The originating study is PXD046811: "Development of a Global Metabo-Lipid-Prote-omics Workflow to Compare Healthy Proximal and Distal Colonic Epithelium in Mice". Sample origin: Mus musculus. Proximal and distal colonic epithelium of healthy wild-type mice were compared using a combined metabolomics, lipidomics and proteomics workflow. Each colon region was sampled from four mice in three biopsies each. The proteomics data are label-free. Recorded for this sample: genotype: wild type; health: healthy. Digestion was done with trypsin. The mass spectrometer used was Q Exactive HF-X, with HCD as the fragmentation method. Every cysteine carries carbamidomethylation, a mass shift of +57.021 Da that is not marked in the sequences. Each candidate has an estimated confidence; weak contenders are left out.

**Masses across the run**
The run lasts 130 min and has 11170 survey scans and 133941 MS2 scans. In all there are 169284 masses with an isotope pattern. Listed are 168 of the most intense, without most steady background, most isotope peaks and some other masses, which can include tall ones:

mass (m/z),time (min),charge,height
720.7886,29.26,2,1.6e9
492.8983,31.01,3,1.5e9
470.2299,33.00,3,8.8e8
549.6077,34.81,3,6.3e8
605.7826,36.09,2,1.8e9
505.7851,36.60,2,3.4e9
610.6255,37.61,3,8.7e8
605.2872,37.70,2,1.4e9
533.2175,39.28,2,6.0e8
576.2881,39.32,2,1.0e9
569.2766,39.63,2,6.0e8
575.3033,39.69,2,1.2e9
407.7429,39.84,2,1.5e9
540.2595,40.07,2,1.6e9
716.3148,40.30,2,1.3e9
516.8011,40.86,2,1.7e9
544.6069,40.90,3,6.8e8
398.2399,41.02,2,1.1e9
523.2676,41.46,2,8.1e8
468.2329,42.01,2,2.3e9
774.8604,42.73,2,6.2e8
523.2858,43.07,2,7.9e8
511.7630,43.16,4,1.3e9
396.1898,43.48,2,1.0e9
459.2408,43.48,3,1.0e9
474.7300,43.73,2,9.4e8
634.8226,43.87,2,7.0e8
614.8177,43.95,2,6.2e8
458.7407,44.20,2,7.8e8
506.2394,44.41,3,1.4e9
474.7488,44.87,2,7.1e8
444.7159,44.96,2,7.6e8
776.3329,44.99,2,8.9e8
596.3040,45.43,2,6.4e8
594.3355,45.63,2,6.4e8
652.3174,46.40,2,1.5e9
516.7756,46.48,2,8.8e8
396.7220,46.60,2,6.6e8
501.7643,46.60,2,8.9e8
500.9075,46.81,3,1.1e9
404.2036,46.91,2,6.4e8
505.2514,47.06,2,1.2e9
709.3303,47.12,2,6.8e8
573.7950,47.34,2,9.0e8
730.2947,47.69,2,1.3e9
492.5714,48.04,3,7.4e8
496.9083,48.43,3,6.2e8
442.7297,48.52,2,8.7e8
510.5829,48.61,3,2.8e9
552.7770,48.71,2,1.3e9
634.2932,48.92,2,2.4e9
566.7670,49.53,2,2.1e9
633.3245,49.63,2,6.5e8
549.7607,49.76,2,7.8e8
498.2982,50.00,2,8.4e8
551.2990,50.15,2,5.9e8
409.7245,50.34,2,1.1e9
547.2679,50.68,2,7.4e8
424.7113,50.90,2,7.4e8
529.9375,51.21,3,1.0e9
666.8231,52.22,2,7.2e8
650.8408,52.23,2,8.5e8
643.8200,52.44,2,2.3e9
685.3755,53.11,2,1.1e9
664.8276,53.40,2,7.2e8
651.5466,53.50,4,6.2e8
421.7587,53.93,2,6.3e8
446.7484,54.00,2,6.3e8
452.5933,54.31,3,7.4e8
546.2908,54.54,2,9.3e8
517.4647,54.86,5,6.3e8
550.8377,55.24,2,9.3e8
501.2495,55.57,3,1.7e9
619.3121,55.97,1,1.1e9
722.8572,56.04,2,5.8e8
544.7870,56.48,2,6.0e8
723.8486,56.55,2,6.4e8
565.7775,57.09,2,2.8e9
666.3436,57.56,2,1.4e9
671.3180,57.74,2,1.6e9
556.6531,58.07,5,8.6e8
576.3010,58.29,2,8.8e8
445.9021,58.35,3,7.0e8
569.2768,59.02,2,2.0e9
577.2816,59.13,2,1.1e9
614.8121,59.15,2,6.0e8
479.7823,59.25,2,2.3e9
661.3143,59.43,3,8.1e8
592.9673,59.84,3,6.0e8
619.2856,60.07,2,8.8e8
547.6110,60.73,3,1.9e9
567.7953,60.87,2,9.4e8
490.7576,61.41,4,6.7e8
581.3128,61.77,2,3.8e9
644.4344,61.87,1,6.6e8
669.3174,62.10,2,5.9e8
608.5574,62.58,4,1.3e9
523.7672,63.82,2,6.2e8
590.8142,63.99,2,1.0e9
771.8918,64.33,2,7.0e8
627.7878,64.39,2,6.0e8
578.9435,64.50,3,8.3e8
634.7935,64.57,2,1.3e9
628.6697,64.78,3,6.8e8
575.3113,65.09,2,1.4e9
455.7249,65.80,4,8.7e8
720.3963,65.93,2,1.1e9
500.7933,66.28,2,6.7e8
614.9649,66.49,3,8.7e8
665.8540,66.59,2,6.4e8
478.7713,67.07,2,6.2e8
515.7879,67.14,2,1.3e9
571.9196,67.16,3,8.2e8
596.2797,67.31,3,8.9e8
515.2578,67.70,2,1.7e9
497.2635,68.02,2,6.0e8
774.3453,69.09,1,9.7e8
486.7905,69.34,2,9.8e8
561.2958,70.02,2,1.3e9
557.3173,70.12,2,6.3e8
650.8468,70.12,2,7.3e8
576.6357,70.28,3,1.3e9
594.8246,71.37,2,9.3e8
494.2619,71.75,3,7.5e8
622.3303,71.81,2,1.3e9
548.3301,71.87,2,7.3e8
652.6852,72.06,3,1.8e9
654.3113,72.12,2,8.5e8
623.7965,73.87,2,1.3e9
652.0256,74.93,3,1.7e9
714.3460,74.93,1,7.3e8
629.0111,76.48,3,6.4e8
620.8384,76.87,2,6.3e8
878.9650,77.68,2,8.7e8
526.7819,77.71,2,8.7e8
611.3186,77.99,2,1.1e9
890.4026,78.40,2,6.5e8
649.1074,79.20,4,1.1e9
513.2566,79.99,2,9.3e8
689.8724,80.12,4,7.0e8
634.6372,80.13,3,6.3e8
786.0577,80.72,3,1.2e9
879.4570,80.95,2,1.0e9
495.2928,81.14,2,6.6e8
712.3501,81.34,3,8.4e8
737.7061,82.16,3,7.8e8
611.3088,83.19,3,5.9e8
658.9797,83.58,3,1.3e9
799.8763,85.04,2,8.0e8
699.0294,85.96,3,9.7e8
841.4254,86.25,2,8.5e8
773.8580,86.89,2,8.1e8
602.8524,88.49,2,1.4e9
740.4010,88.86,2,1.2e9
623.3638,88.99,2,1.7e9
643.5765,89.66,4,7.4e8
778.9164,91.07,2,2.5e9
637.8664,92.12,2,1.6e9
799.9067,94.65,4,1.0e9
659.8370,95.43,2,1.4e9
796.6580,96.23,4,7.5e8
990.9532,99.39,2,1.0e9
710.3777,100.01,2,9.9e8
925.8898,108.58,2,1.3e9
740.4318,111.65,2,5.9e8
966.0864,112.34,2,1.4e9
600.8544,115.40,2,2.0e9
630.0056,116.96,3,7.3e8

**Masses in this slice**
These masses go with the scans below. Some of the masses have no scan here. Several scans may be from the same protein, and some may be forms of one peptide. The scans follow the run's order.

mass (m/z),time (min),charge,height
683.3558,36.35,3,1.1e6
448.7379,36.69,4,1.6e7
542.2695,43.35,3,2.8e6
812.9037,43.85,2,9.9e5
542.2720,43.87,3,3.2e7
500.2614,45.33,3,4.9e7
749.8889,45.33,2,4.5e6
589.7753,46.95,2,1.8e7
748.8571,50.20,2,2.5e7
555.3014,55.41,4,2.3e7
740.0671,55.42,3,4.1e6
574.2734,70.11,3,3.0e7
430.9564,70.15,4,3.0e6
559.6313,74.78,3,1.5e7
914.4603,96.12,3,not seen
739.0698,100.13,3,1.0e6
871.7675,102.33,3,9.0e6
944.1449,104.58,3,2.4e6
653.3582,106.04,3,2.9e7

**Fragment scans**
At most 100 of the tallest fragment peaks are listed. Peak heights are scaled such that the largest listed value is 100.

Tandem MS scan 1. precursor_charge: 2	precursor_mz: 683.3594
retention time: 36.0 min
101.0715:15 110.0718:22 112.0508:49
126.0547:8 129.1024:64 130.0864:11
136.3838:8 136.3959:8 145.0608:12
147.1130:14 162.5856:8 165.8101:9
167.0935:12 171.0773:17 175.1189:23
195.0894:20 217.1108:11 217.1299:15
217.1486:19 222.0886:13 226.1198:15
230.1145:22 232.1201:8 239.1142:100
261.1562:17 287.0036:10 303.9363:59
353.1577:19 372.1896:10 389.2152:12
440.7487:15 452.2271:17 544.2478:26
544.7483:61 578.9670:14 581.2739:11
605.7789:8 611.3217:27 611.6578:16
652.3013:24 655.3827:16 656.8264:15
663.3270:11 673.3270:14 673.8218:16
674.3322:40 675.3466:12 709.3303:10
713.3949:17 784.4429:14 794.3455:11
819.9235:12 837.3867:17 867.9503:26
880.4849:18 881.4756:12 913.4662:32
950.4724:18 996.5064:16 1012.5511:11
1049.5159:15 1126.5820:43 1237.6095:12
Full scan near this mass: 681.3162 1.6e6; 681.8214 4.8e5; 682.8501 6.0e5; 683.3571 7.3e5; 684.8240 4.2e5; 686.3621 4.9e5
Peptide matches:
- KSTVLQQQ[+0.9840]YNR - 65%
- KSTVLQQQYN[+0.9840]R - 15%
- KSTVLQQ[+0.9840]QYNR - 5%
These differ only in where the modification sits.
Marked peaks under the best match: 175.12 y1; 950.47 y7; 452.23 y3; 837.39 y6; 101.07 imm. Q; 1237.61 y10; 581.27 y4; 709.33 y5

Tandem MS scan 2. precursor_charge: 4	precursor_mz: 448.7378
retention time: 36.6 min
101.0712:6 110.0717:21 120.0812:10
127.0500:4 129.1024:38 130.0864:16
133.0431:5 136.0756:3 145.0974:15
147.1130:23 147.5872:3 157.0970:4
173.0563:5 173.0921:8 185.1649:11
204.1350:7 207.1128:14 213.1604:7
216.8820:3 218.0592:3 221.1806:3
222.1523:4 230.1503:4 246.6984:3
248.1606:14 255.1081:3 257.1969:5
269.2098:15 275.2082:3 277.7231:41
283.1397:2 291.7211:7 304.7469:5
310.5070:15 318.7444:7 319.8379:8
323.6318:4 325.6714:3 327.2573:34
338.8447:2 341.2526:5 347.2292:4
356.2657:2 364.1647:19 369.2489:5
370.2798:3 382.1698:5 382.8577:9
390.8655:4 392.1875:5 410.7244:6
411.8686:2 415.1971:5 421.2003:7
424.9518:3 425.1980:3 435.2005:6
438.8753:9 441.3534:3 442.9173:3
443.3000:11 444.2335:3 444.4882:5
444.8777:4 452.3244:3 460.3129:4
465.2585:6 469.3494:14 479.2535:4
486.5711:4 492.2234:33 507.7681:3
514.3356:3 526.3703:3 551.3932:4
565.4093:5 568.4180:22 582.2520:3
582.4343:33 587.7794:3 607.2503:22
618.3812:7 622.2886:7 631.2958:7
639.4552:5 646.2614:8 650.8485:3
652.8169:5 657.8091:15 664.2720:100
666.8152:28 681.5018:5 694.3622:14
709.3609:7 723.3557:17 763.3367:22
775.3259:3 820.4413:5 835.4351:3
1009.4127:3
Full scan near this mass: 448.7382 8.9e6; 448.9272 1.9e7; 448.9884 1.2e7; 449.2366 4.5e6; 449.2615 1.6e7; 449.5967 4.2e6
Peptide matches:
- HRVQELGHGCSALVTK - 99%
Marked peaks: 129.10 y1-H2O; 666.82 b12²⁺; 147.11 y1; 110.07 imm. H; 723.36 b13²⁺; 130.09 y1-NH3; 657.81 b12-H2O²⁺; 248.16 y2; 319.84 b8³⁺; 421.20 b11³⁺; 618.38 y6; 631.30 b11²⁺; 622.29 b11-H2O²⁺; 410.72 b7²⁺; 101.07 imm. Q; 392.19 b10³⁺; 820.44 b7; 133.04 imm. C(cam); 444.49 p-H2O⁴⁺ isotope; 230.15 y2-H2O; 347.23 y3; 444.88 b12³⁺; 479.25 b8²⁺; 460.31 y4; 507.77 b9²⁺; 835.44 y8; 444.23 p-H2O⁴⁺; 587.78 b10²⁺; 147.59 b2²⁺; 325.67 b5²⁺; 338.84 b9³⁺
Likely interfering peptide: KKLVIVGDGACGK [z=3] - 204.14 y2; 257.20 b2; 364.16 y3; 370.28 b3; 435.20 y4; 469.35 b4; 492.22 y5; 582.43 b5; 607.25 y6; 664.27 y7; 681.50 b6; 763.34 y8

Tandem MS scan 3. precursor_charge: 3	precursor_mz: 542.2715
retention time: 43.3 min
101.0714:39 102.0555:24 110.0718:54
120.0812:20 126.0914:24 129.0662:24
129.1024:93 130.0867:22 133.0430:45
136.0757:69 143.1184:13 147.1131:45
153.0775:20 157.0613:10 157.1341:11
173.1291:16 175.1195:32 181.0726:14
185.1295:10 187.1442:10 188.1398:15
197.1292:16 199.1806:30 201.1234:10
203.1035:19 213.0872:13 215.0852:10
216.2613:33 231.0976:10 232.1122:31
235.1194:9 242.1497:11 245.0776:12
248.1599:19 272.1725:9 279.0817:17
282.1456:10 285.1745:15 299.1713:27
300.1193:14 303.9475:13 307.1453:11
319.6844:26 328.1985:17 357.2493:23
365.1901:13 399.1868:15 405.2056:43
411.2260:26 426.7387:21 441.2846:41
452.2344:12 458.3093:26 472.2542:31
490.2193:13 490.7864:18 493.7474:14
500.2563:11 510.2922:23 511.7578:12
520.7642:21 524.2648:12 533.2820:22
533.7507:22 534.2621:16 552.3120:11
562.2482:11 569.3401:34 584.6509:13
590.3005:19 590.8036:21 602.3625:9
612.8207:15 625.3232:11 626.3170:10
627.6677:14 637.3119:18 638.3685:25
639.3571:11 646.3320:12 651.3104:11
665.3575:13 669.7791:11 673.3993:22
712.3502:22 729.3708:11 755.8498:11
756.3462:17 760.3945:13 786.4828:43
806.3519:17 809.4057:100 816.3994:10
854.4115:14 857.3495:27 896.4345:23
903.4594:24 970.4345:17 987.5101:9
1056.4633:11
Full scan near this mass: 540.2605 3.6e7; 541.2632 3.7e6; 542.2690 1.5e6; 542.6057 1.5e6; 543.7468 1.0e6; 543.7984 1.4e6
Peptide matches:
- KAGALQCSPSDVYTK - 99%
Marked peaks: 809.41 y7; 129.10 y1-H2O; 136.08 imm. Y; 147.11 y1; 133.04 imm. C(cam); 405.21 y7²⁺; 441.28 b5; 101.07 imm. Q; 569.34 b6; 411.23 y3; 510.29 y4; 896.43 y8; 130.09 y1-NH3; 712.35 y6; 120.08 b3-H2O²⁺; 248.16 y2; 328.20 b4; 399.19 internal PSDV; 285.17 b6²⁺; 300.12 internal PSD; 365.19 b7²⁺; 729.37 b7; 1056.46 y9; 625.32 y5; 562.25 internal PSDVY; 552.31 b6-NH3; 242.15 internal GAL; 816.40 b8

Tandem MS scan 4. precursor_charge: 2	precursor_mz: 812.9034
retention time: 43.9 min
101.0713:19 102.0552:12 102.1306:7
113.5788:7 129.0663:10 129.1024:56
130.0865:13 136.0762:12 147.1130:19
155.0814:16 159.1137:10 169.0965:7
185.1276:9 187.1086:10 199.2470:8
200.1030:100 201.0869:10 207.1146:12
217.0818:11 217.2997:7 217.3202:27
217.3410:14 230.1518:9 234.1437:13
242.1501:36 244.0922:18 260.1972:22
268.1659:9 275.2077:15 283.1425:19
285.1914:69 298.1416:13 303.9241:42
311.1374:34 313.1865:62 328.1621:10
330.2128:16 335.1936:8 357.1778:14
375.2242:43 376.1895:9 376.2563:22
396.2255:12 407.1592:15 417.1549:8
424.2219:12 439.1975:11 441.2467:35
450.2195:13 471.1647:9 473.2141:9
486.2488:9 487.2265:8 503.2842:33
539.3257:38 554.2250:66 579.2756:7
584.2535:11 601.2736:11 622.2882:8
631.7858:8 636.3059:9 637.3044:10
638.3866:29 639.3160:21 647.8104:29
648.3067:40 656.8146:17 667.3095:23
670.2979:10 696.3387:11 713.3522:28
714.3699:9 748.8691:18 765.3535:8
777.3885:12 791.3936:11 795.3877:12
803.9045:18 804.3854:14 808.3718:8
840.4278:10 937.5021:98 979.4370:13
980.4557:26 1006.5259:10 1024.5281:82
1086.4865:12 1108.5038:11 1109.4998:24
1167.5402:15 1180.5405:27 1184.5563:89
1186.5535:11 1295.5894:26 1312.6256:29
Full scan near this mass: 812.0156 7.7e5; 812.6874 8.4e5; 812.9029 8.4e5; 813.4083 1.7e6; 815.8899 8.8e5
Peptide matches:
- AGALQCSPSDVYTKK - 99%
Marked peaks: 200.10 b3; 937.50 y8; 1184.56 y10; 1024.53 y9; 285.19 a4; 313.19 b4; 129.10 y1-H2O; 648.31 y11-NH3²⁺; 539.33 y4; 242.15 internal LQ; 441.25 b5; 647.81 y11-H2O²⁺; 1312.63 y11; 638.39 y5; 713.35 y12²⁺; 1295.59 y11-NH3; 376.26 y3; 147.11 y1; 101.07 a2; 748.87 y13²⁺; 803.90 p-H2O²⁺; 656.81 y11²⁺; 1167.54 y10-NH3; 275.21 y2; 804.39 p-NH3²⁺; 130.09 y1-NH3; 136.08 imm. Y; 777.39 y14²⁺; 1086.49 b11; 424.22 b5-NH3; 601.27 b6; 584.25 b6-NH3; 1006.53 y9-H2O; 129.07 b2; 670.30 b7-H2O; 185.13 internal AL; 230.15 internal TK; 473.21 internal ALQC

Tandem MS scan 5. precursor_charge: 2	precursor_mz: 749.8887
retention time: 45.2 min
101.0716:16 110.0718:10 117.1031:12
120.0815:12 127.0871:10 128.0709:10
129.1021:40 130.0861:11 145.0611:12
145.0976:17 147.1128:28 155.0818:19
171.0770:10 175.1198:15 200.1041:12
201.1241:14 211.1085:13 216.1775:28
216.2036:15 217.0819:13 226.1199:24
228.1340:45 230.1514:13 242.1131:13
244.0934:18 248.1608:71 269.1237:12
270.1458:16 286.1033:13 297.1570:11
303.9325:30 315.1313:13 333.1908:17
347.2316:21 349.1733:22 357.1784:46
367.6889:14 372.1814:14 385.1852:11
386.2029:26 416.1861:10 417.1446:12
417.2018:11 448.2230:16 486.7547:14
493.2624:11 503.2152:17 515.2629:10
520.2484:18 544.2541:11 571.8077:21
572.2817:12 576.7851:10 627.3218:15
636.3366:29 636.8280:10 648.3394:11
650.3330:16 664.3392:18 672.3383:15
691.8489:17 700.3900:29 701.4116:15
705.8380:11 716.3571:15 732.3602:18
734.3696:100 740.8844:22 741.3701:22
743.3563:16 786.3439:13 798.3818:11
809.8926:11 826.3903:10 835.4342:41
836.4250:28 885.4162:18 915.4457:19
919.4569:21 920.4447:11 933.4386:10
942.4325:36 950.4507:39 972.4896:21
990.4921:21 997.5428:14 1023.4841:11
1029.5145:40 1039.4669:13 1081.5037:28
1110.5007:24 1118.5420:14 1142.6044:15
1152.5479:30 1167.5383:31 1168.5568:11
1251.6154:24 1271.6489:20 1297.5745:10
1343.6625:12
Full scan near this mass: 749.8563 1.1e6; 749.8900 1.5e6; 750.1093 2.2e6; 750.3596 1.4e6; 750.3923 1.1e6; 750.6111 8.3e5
Against scan 2, the neutral mass is about 293.16 Da lighter. Shared peaks include that scan's y1, y2, y3 and y8. Shifted by that mass, divided by the ion's charge: that scan's b13²⁺ to 576.79 (b11²⁺ here).
Peptide matches:
- VQELGHGCSALVTK - 99%
Marked peaks: 248.16 y2; 357.18 b3; 228.13 b2; 835.43 y8; 129.10 y1-H2O; 1029.51 y10; 1152.55 b11; 636.34 y12²⁺; 147.11 y1; 1251.62 b12; 741.37 p-NH3²⁺; 740.88 p-H2O²⁺; 571.81 y11²⁺; 972.49 y9; 347.23 y3; 1271.65 y12; 664.34 b6; 691.85 y13-NH3²⁺; 101.07 imm. Q; 1142.60 y11; 627.32 y12-H2O²⁺; 486.75 y9²⁺; 1039.47 b10; 211.11 b2-NH3; 230.15 y2-H2O; 130.09 y1-NH3; 515.26 y10²⁺; 110.07 imm. H; 576.79 b11²⁺

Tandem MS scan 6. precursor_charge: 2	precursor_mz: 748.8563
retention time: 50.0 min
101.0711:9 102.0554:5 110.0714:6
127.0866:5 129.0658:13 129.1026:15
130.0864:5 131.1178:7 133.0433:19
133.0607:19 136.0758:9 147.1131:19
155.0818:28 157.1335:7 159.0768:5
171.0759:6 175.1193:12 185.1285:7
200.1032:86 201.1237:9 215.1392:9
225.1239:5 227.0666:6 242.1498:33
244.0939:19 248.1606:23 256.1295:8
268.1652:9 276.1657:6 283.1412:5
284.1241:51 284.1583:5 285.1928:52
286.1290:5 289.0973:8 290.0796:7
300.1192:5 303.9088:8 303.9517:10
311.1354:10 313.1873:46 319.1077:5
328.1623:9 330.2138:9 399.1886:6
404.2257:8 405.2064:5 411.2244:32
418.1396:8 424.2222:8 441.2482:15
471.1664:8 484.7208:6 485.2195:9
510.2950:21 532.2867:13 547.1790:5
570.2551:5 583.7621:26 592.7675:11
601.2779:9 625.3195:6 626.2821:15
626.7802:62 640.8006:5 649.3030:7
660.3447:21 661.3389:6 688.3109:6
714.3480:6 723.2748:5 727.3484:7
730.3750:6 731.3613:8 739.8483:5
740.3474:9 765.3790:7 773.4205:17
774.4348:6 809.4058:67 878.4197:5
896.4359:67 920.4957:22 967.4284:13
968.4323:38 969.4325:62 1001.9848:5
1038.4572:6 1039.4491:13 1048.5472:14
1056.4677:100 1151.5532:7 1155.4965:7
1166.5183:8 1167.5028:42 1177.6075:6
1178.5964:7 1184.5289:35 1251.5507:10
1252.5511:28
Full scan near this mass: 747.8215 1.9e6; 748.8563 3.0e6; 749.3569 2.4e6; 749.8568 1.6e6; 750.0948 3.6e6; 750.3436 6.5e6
Against scan 4, this peptide measures about 128.09 Da lighter. Recurring here: scan 4's b2, b3, b4, b5, b6 and y1. Moved by the same mass: that scan's y3 to 248.16 (y2 here), y4 to 411.22 (y3 here), y5 to 510.30 (y4 here), y8 to 809.41 (y7 here), y9 to 896.44 (y8 here).
Peptide matches:
- AGALQCSPSDVYTK - 99%
Marked peaks: 1056.47 y9; 200.10 b3; 896.44 y8; 809.41 y7; 285.19 a4; 313.19 b4; 1167.50 y10-NH3; 1184.53 y10; 242.15 internal LQ; 411.22 y3; 583.76 y10-H2O²⁺; 248.16 y2; 510.30 y4; 133.04 imm. C(cam); 147.11 y1; 441.25 b5; 129.10 y1-H2O; 1039.45 y9-NH3; 129.07 b2; 592.77 y10²⁺; 601.28 b6; 101.07 a2; 740.35 p-NH3²⁺; 136.08 imm. Y; 1166.52 y10-H2O; 424.22 b5-NH3; 289.10 internal QC; 157.13 internal AL-CO; 185.13 internal AL; 649.30 y11²⁺; 1038.46 y9-H2O; 688.31 b7; 625.32 y5; 399.19 internal PSDV; 878.42 y8-H2O; 130.09 y1-NH3; 405.21 y7²⁺; 300.12 internal PSD; 739.85 p-H2O²⁺; 640.80 y11-NH3²⁺

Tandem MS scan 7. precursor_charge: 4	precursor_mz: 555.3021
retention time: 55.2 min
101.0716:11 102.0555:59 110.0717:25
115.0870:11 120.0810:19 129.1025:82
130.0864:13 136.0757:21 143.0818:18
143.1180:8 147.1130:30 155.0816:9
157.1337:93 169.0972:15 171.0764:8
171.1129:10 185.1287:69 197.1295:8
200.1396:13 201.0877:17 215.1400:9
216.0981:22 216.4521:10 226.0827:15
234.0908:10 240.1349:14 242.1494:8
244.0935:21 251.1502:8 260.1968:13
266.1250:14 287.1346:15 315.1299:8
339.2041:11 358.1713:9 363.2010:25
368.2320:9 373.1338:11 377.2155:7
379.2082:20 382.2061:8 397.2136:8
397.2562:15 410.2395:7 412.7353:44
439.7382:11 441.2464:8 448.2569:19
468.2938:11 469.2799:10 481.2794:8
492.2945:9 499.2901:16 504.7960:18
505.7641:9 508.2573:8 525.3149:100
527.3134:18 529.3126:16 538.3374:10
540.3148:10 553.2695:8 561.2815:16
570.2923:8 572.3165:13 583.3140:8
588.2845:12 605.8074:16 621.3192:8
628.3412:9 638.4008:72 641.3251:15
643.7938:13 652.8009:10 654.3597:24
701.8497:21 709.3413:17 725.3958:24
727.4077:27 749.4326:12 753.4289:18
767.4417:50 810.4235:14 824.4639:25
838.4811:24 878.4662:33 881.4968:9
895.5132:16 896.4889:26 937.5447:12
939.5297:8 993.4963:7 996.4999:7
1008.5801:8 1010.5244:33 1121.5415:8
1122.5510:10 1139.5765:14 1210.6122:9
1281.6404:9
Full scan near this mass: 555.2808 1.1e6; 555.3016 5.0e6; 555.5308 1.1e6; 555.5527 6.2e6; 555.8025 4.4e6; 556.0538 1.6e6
Peptide matches:
- LASQAKPAAVAAENEEIGAHIK - 99%
Marked peaks: 525.31 y5; 157.13 a2; 129.10 y1-H2O; 638.40 y6; 185.13 b2; 102.06 imm. E; 767.44 b8; 878.47 y8-H2O; 1010.52 y9; 147.11 y1; 896.49 y8; 110.07 imm. H; 838.48 b9; 216.10 internal SQ; 244.09 internal EN; 379.21 internal IGAH; 143.08 internal AA; 504.80 b11²⁺; 201.09 internal AE; 605.81 y11²⁺; 561.28 y10-H2O²⁺; 287.13 internal ASQ; 226.08 internal EN-H2O; 397.26 y3; 641.33 y12²⁺; 169.10 internal PA; 266.13 internal GAH; 1139.58 y10; 810.42 y16²⁺; 240.13 internal PAA; 130.09 y1-NH3; 260.20 y2; 200.14 internal AK; 749.43 b8-H2O; 937.54 b10; 339.20 internal PAAV; 101.07 imm. Q; 115.09 internal AA-CO; 468.29 y4; 439.74 y8-H2O²⁺; 373.13 internal ENE; 1122.55 y10-NH3; 469.28 b10²⁺; 171.11 internal AV; 540.31 b12²⁺; 1210.61 y11; 358.17 internal ASQA; 505.76 y9²⁺; 1281.64 y12; 368.23 internal AKPA; 382.21 b4-H2O; 143.12 internal AV-CO; 1121.54 y10-H2O; 570.29 y10²⁺; 242.15 internal AAV; 251.15 internal HI; 1008.58 b11; 481.28 internal PAAVAA; 583.31 y17³⁺; 315.13 internal AEN; 410.24 internal PAAVA; 993.50 y9-NH3

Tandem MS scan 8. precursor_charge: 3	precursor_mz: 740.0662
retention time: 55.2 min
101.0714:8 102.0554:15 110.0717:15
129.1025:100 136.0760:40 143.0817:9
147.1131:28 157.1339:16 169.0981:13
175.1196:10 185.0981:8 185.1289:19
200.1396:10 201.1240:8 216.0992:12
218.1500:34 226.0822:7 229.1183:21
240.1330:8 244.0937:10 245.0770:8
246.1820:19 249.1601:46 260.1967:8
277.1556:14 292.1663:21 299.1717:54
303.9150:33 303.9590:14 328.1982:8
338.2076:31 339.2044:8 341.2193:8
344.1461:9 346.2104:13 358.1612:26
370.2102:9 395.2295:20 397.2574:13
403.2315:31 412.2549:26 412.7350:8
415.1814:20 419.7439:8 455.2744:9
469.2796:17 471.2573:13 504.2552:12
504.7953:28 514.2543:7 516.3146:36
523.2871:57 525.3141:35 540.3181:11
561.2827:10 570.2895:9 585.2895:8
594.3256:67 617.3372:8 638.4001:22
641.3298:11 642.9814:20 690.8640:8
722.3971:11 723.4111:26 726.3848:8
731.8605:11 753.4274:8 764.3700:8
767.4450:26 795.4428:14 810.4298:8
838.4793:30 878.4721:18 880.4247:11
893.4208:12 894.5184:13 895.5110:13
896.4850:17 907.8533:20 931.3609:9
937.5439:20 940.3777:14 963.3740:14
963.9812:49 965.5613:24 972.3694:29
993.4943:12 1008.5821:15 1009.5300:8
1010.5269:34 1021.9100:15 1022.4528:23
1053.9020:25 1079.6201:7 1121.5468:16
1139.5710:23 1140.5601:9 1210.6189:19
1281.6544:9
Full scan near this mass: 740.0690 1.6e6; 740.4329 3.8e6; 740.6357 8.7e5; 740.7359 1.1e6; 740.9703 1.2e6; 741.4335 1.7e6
Same neutral mass as scan 7, in a different charge state and at about the same time. Recurring here: that scan's y8, y9, y10, y10²⁺, y11, y12, y12²⁺ and y16²⁺.
Peptide matches:
- LASQAKPAAVAAENEEIGAHIK - 99%
Marked peaks: 129.10 y1-H2O; 525.31 y5; 1010.53 y9; 838.48 b9; 504.80 b11²⁺; 147.11 y1; 767.45 b8; 1139.57 y10; 638.40 y6; 937.54 b10; 1210.62 y11; 185.13 b2; 878.47 y8-H2O; 469.28 b10²⁺; 896.49 y8; 157.13 a2; 1121.55 y10-H2O; 1008.58 b11; 110.07 imm. H; 102.06 imm. E; 397.26 y3; 471.26 b5; 993.49 y9-NH3; 641.33 y12²⁺; 540.32 b12²⁺; 561.28 y10-H2O²⁺; 570.29 y10²⁺; 1281.65 y12; 339.20 internal PAAV; 101.07 imm. Q; 419.74 b9²⁺; 690.86 y13²⁺; 328.20 internal QAK; 810.43 y16²⁺; 726.38 b15²⁺; 260.20 y2; 240.13 internal PAA; 1079.62 b12

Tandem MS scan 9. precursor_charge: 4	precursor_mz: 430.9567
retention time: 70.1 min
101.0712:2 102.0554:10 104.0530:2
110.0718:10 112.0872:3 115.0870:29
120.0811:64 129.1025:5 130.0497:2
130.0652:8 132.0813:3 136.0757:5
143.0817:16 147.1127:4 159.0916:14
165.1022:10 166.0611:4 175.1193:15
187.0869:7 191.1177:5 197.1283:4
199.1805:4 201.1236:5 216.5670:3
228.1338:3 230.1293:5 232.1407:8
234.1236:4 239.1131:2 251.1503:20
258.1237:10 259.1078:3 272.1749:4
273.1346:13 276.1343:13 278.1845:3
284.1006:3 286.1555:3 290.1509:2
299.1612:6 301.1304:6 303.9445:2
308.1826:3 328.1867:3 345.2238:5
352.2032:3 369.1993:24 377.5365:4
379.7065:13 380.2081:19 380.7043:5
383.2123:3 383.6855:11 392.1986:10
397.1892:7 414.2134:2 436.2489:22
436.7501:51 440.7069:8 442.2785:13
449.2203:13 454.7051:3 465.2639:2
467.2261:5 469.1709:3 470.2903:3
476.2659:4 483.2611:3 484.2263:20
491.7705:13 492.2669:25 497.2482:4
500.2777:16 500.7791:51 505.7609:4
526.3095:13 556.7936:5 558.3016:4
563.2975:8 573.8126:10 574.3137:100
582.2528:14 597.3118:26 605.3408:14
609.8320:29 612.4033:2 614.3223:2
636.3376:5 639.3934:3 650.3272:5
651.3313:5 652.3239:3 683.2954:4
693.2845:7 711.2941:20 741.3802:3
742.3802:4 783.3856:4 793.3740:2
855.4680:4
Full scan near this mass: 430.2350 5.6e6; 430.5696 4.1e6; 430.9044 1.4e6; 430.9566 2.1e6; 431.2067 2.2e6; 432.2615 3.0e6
Peptide matches:
- LHTDDELNWLDHGR - 99%
Marked peaks: 597.31 y5; 369.20 y3; 711.29 b6; 484.23 y4; 251.15 b2; 175.12 y1; 159.09 imm. W; 582.25 b5; 449.22 y7²⁺; 383.69 y6-NH3²⁺; 102.06 imm. E; 392.20 y6²⁺; 110.07 imm. H; 440.71 y7-NH3²⁺; 232.14 y2; 693.28 b6-H2O; 299.16 y5²⁺; 467.23 b4; 497.25 y8-NH3²⁺; 683.30 a6; 783.39 y6; 505.76 y8²⁺; 469.17 internal HTDD; 112.09 imm. R-NH3; 414.21 internal LNW; 290.15 y5-H2O²⁺
Likely interfering peptide: GRVVNISSMLGR [z=3] - 345.22 y3; 476.27 y4; 526.31 b5; 563.30 y5; 639.39 b6; 650.33 y6

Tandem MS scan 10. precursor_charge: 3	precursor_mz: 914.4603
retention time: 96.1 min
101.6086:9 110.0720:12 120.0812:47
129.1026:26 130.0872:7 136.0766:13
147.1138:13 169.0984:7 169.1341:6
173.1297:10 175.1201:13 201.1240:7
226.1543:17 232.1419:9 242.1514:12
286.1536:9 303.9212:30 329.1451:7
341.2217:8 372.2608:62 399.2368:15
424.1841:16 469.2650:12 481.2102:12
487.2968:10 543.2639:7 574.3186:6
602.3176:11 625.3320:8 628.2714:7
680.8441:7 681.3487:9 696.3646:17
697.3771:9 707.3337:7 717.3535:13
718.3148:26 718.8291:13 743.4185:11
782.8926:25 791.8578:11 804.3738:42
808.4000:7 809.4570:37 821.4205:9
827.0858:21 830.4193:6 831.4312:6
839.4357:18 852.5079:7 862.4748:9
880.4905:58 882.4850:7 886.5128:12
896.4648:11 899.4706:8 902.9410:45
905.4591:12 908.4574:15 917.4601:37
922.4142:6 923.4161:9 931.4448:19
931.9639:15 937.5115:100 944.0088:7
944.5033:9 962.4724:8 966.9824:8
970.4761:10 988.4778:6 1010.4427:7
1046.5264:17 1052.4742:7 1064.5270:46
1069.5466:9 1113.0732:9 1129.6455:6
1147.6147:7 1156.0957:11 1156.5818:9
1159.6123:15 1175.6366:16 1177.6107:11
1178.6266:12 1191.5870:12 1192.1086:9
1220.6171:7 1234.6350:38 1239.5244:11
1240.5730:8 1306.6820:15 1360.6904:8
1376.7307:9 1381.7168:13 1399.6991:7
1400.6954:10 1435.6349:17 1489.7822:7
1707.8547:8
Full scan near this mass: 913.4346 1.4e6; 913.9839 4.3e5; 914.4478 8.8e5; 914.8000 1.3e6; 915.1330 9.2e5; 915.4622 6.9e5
Peptide matches:
- ERIPEALAGPPNDFGLFLSDDDPKK - 90%
Marked peaks: 937.51 b9; 372.26 y3; 880.49 b8; 120.08 imm. F; 1064.53 y9; 902.94 y16²⁺; 804.37 y7; 1234.64 y11; 917.46 y8; 809.46 b7; 129.10 y1-H2O; 782.89 b15²⁺; 931.44 y17²⁺; 839.44 b16²⁺; 226.15 internal PK; 1046.53 y9-H2O; 696.36 b6; 424.18 internal PPND; 1306.68 y24²⁺; 1159.61 y10-H2O; 399.24 b3; 908.46 p-H2O³⁺; 717.35 y6; 1381.72 y12; 147.11 y1; 469.27 b9²⁺; 242.15 internal LAG; 1177.61 y10; 602.32 y5; 173.13 internal LS-CO; 487.30 y4; 862.47 b8-H2O; 681.35 b13²⁺ isotope; 286.15 b2; 1360.69 b13; 1707.85 y15; 625.33 b5; 966.98 y18²⁺; 628.27 internal PPNDFG; 680.84 b13²⁺; 130.09 y1-NH3; 201.12 internal LS; 830.42 b16-H2O²⁺

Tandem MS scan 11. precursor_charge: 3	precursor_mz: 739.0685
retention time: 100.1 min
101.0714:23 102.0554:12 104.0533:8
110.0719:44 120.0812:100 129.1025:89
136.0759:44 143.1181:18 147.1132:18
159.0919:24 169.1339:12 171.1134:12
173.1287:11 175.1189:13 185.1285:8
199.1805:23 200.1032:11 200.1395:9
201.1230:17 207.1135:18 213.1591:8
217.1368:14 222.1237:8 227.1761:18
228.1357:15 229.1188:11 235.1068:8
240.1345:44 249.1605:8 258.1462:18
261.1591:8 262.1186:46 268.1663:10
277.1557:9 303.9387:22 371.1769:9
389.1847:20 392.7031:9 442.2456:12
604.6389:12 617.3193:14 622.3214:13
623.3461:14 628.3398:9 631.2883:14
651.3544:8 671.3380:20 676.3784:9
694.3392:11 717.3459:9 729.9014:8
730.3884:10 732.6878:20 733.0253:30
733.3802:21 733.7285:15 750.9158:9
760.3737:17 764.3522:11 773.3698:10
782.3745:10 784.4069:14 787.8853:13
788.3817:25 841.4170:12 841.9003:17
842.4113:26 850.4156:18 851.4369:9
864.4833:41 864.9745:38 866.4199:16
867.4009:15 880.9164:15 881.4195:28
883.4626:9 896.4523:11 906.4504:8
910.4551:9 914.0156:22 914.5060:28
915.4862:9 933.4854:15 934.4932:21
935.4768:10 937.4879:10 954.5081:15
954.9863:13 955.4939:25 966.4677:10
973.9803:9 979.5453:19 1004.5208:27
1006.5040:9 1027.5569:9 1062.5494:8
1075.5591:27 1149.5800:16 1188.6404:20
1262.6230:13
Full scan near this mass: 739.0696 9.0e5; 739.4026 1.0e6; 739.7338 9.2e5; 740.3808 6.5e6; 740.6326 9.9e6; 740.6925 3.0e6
Peptide matches:
- EKMVGGIAQIIAAQEEMLRK - 99%
Marked peaks: 129.10 y1-H2O; 240.13 b2-H2O; 864.48 y16²⁺; 1004.52 y8; 1075.56 y9; 101.07 imm. Q; 914.02 y17²⁺; 1188.64 y10; 389.18 b3; 979.55 y18²⁺; 147.11 y1; 258.15 b2; 228.14 internal GGI; 933.49 y7; 102.06 a1; 896.45 b9-H2O; 750.92 y13²⁺; 676.38 y5; 371.18 b3-H2O; 1027.56 b10; 915.49 y7-H2O; 200.14 y3-NH3²⁺; 104.05 imm. M

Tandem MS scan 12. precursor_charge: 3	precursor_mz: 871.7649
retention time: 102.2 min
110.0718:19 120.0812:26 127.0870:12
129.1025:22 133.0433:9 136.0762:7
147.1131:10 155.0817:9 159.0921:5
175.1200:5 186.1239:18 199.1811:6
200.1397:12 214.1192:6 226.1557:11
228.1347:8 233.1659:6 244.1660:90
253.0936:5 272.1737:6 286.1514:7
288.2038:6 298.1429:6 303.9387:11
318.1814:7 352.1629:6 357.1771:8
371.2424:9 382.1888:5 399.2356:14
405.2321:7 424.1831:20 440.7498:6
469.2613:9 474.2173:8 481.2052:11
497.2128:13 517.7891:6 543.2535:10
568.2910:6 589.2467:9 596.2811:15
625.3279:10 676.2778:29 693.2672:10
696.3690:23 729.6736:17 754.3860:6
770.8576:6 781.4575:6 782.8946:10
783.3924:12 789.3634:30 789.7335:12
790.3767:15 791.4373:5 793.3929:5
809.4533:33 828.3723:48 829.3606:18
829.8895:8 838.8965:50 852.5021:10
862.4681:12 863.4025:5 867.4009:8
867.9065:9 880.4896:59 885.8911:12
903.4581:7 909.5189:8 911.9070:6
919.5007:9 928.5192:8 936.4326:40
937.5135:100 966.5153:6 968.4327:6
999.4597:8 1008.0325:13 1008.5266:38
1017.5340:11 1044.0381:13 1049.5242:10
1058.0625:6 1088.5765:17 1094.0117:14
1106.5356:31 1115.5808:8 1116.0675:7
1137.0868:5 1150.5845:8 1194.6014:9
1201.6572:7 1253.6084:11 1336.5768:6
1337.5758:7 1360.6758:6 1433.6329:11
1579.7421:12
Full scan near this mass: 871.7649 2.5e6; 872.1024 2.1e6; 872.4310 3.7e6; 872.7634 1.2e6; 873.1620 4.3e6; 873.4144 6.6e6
Against scan 10, the neutral mass is about 128.09 Da lighter. The peaks in common include scan 10's b6, b7, b8, b9, b9²⁺, b13, b15²⁺ and y1. Moved by the same mass: that scan's y7 to 676.28 (y6 here), y8 to 789.36 (y7 here), y9 to 936.43 (y8 here), y10 to 1049.52 (y9 here), y11 to 1106.54 (y10 here).
Peptide matches:
- ERIPEALAGPPNDFGLFLSDDDPK - 99%
Marked peaks: 937.51 b9; 244.17 y2; 880.49 b8; 838.90 y15²⁺; 936.43 y8; 809.45 b7; 1106.54 y10; 789.36 y7; 676.28 y6; 120.08 imm. F; 696.37 b6; 129.10 y1-H2O; 424.18 internal PPND; 790.38 y14²⁺; 399.24 b3; 1579.74 y14; 862.47 b8-H2O; 127.09 internal GP-CO; 783.39 b15²⁺ isotope; 1253.61 y11; 1017.53 b10-NH3; 226.16 y2-H2O; 147.11 y1; 1049.52 y9; 782.89 b15²⁺; 625.33 b5; 919.50 b9-H2O; 867.91 y16²⁺ isotope; 371.24 a3; 155.08 internal GP; 589.25 y5; 469.26 b9²⁺; 909.52 a9; 867.40 y16²⁺; 829.89 y15-H2O²⁺; 474.22 y4; 318.18 internal FGL; 286.15 b2; 405.23 b7²⁺; 298.14 internal PEA; 1360.68 b13; 517.79 b10²⁺; 754.39 b14²⁺; 781.46 a7; 440.75 b8²⁺; 791.44 b7-H2O

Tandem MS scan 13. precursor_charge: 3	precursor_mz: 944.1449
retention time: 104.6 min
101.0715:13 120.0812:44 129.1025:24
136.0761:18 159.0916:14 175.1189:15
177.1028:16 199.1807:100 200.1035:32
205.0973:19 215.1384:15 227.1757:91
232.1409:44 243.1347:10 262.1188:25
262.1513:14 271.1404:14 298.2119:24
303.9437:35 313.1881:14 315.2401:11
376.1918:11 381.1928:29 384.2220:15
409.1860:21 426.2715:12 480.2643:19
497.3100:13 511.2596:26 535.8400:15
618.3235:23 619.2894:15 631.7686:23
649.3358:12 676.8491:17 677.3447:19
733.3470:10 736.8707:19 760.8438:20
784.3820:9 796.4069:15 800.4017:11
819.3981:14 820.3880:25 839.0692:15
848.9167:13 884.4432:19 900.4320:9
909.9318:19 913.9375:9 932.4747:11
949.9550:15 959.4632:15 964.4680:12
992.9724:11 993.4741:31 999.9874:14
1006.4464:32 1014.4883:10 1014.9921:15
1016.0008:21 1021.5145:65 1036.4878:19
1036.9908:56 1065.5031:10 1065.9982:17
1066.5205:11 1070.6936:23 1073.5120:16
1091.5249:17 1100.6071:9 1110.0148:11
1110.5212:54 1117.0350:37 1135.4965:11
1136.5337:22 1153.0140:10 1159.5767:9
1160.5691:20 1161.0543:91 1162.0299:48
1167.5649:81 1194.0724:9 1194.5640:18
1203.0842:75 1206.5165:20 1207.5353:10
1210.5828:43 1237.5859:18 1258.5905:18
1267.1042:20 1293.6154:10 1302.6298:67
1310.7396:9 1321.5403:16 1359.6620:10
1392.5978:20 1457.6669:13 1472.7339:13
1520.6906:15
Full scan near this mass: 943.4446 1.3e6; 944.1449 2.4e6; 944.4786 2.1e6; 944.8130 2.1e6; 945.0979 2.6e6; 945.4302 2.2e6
Peptide matches:
- ILAQATSDLVNAIKADAEGESDLENSR - 99%
Marked peaks: 199.18 a2; 227.18 b2; 1167.56 y22²⁺; 1203.08 y23²⁺; 1302.63 y25²⁺; 1117.04 y21²⁺; 1006.45 y9; 820.39 y7; 298.21 b3; 618.32 y5; 1016.00 y19²⁺; 1392.60 y13; 760.84 y14²⁺; 1206.52 y11; 1267.10 y24²⁺; 909.93 y17²⁺; 1194.56 y23-NH3²⁺; 1258.59 y24-NH3²⁺; 1073.51 y20²⁺; 1321.54 y12; 175.12 y1; 384.22 internal LAQA; 1520.69 y14; 959.46 y18²⁺; 262.15 y2; 313.19 internal LAQ; 271.14 internal AQA; 497.31 b5; 101.07 imm. Q; 426.27 b4; 800.40 b8; 1135.50 y10; 376.19 y3; 1293.62 y25-H2O²⁺; 733.35 y6; 1194.07 y23-H2O²⁺; 1310.74 b13

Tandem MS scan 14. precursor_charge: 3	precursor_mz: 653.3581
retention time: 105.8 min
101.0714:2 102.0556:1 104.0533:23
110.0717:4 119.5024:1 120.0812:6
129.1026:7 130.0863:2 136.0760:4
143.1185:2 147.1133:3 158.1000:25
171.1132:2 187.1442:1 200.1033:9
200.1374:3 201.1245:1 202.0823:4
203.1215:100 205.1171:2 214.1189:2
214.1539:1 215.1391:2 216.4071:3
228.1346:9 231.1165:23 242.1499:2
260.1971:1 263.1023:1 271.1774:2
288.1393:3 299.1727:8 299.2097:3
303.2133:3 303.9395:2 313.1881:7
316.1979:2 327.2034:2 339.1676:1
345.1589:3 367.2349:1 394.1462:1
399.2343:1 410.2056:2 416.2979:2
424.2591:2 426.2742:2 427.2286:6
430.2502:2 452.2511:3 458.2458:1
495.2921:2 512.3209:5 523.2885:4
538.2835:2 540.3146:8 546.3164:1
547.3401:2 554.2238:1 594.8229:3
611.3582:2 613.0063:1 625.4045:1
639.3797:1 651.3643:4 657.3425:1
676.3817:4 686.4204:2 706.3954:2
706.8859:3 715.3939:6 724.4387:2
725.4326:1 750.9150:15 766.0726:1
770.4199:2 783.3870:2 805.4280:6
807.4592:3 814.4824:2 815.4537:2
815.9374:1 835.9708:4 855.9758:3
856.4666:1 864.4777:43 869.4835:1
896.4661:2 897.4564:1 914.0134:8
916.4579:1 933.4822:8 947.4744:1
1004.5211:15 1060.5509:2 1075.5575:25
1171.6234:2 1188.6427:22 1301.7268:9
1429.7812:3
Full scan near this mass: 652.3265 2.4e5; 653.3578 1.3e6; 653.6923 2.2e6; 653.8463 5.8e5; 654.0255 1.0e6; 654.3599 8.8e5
Compared with scan 11, this peptide measures about 257.13 Da lighter. Recurring here: that scan's y5, y7, y8, y9, y10, y13²⁺, y16²⁺ and y17²⁺. Shifted by that mass: that scan's b10 to 770.42 (b8 here).
Peptide matches:
- MVGGIAQIIAAQEEMLRK - 99%
Marked peaks: 203.12 a2; 864.48 y16²⁺; 1075.56 y9; 104.05 imm. M; 231.12 b2; 1188.64 y10; 1004.52 y8; 750.92 y13²⁺; 1301.73 y11; 200.10 internal AQ; 228.13 internal GGI; 933.48 y7; 299.17 internal GGIA; 914.01 y17²⁺; 129.10 y1-H2O; 313.19 internal IAQ; 715.39 y12²⁺; 805.43 y6; 651.36 y11²⁺; 676.38 y5; 835.97 y15²⁺; 345.16 b4; 807.46 y14²⁺; 706.89 y12-NH3²⁺; 303.21 y2; 594.82 y10²⁺; 855.98 y16-NH3²⁺; 147.11 y1; 1429.78 y12; 200.14 y3-NH3²⁺; 288.14 b3; 538.28 y9²⁺; 143.12 internal GI-CO; 426.27 internal IAQI; 770.42 b8; 547.34 y4; 242.15 internal QI; 706.40 y12-H2O²⁺; 430.25 a5; 214.12 internal VGG; 171.11 internal GI; 1171.62 y10-NH3; 416.30 y3; 130.09 y1-NH3; 101.07 imm. Q; 327.20 internal VGGI; 657.34 b7; 458.25 b5; 102.06 imm. E; 916.46 y7-NH3; 214.15 internal QI-CO

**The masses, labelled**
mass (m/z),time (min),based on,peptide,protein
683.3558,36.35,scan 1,KSTVLQQQ[+0.9840]YNR (site uncertain),Tln1
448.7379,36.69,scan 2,HRVQELGHGCSALVTK,Tln1
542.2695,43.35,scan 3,KAGALQCSPSDVYTK,Tln1
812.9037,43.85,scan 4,AGALQCSPSDVYTKK,Tln1
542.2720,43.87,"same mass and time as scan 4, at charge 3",AGALQCSPSDVYTKK,Tln1
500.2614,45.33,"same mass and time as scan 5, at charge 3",VQELGHGCSALVTK,Tln1
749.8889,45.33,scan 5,VQELGHGCSALVTK,Tln1
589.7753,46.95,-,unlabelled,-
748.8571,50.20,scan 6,AGALQCSPSDVYTK,Tln1
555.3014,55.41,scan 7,LASQAKPAAVAAENEEIGAHIK,Tln1
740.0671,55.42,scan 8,LASQAKPAAVAAENEEIGAHIK,Tln1
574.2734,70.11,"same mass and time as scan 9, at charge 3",LHTDDELNWLDHGR,Tln1
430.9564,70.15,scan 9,LHTDDELNWLDHGR,Tln1
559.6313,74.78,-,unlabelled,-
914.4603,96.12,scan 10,ERIPEALAGPPNDFGLFLSDDDPKK,Tln1
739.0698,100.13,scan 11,EKMVGGIAQIIAAQEEMLRK,Tln1
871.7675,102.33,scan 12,ERIPEALAGPPNDFGLFLSDDDPK,Tln1
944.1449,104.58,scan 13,ILAQATSDLVNAIKADAEGESDLENSR,Tln1
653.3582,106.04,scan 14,MVGGIAQIIAAQEEMLRK,Tln1

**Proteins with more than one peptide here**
- Scans 1, 2, 3, 4, 5, 6, 7, 8, 9, 10, 11, 12, 13 and 14: 13 peptides of Talin-1 (Tln1, P26039). These scans cover residues 34-58, 165-178, 428-438, 828-854, 1896-1948 and 2492-2511 of its 2541 residues.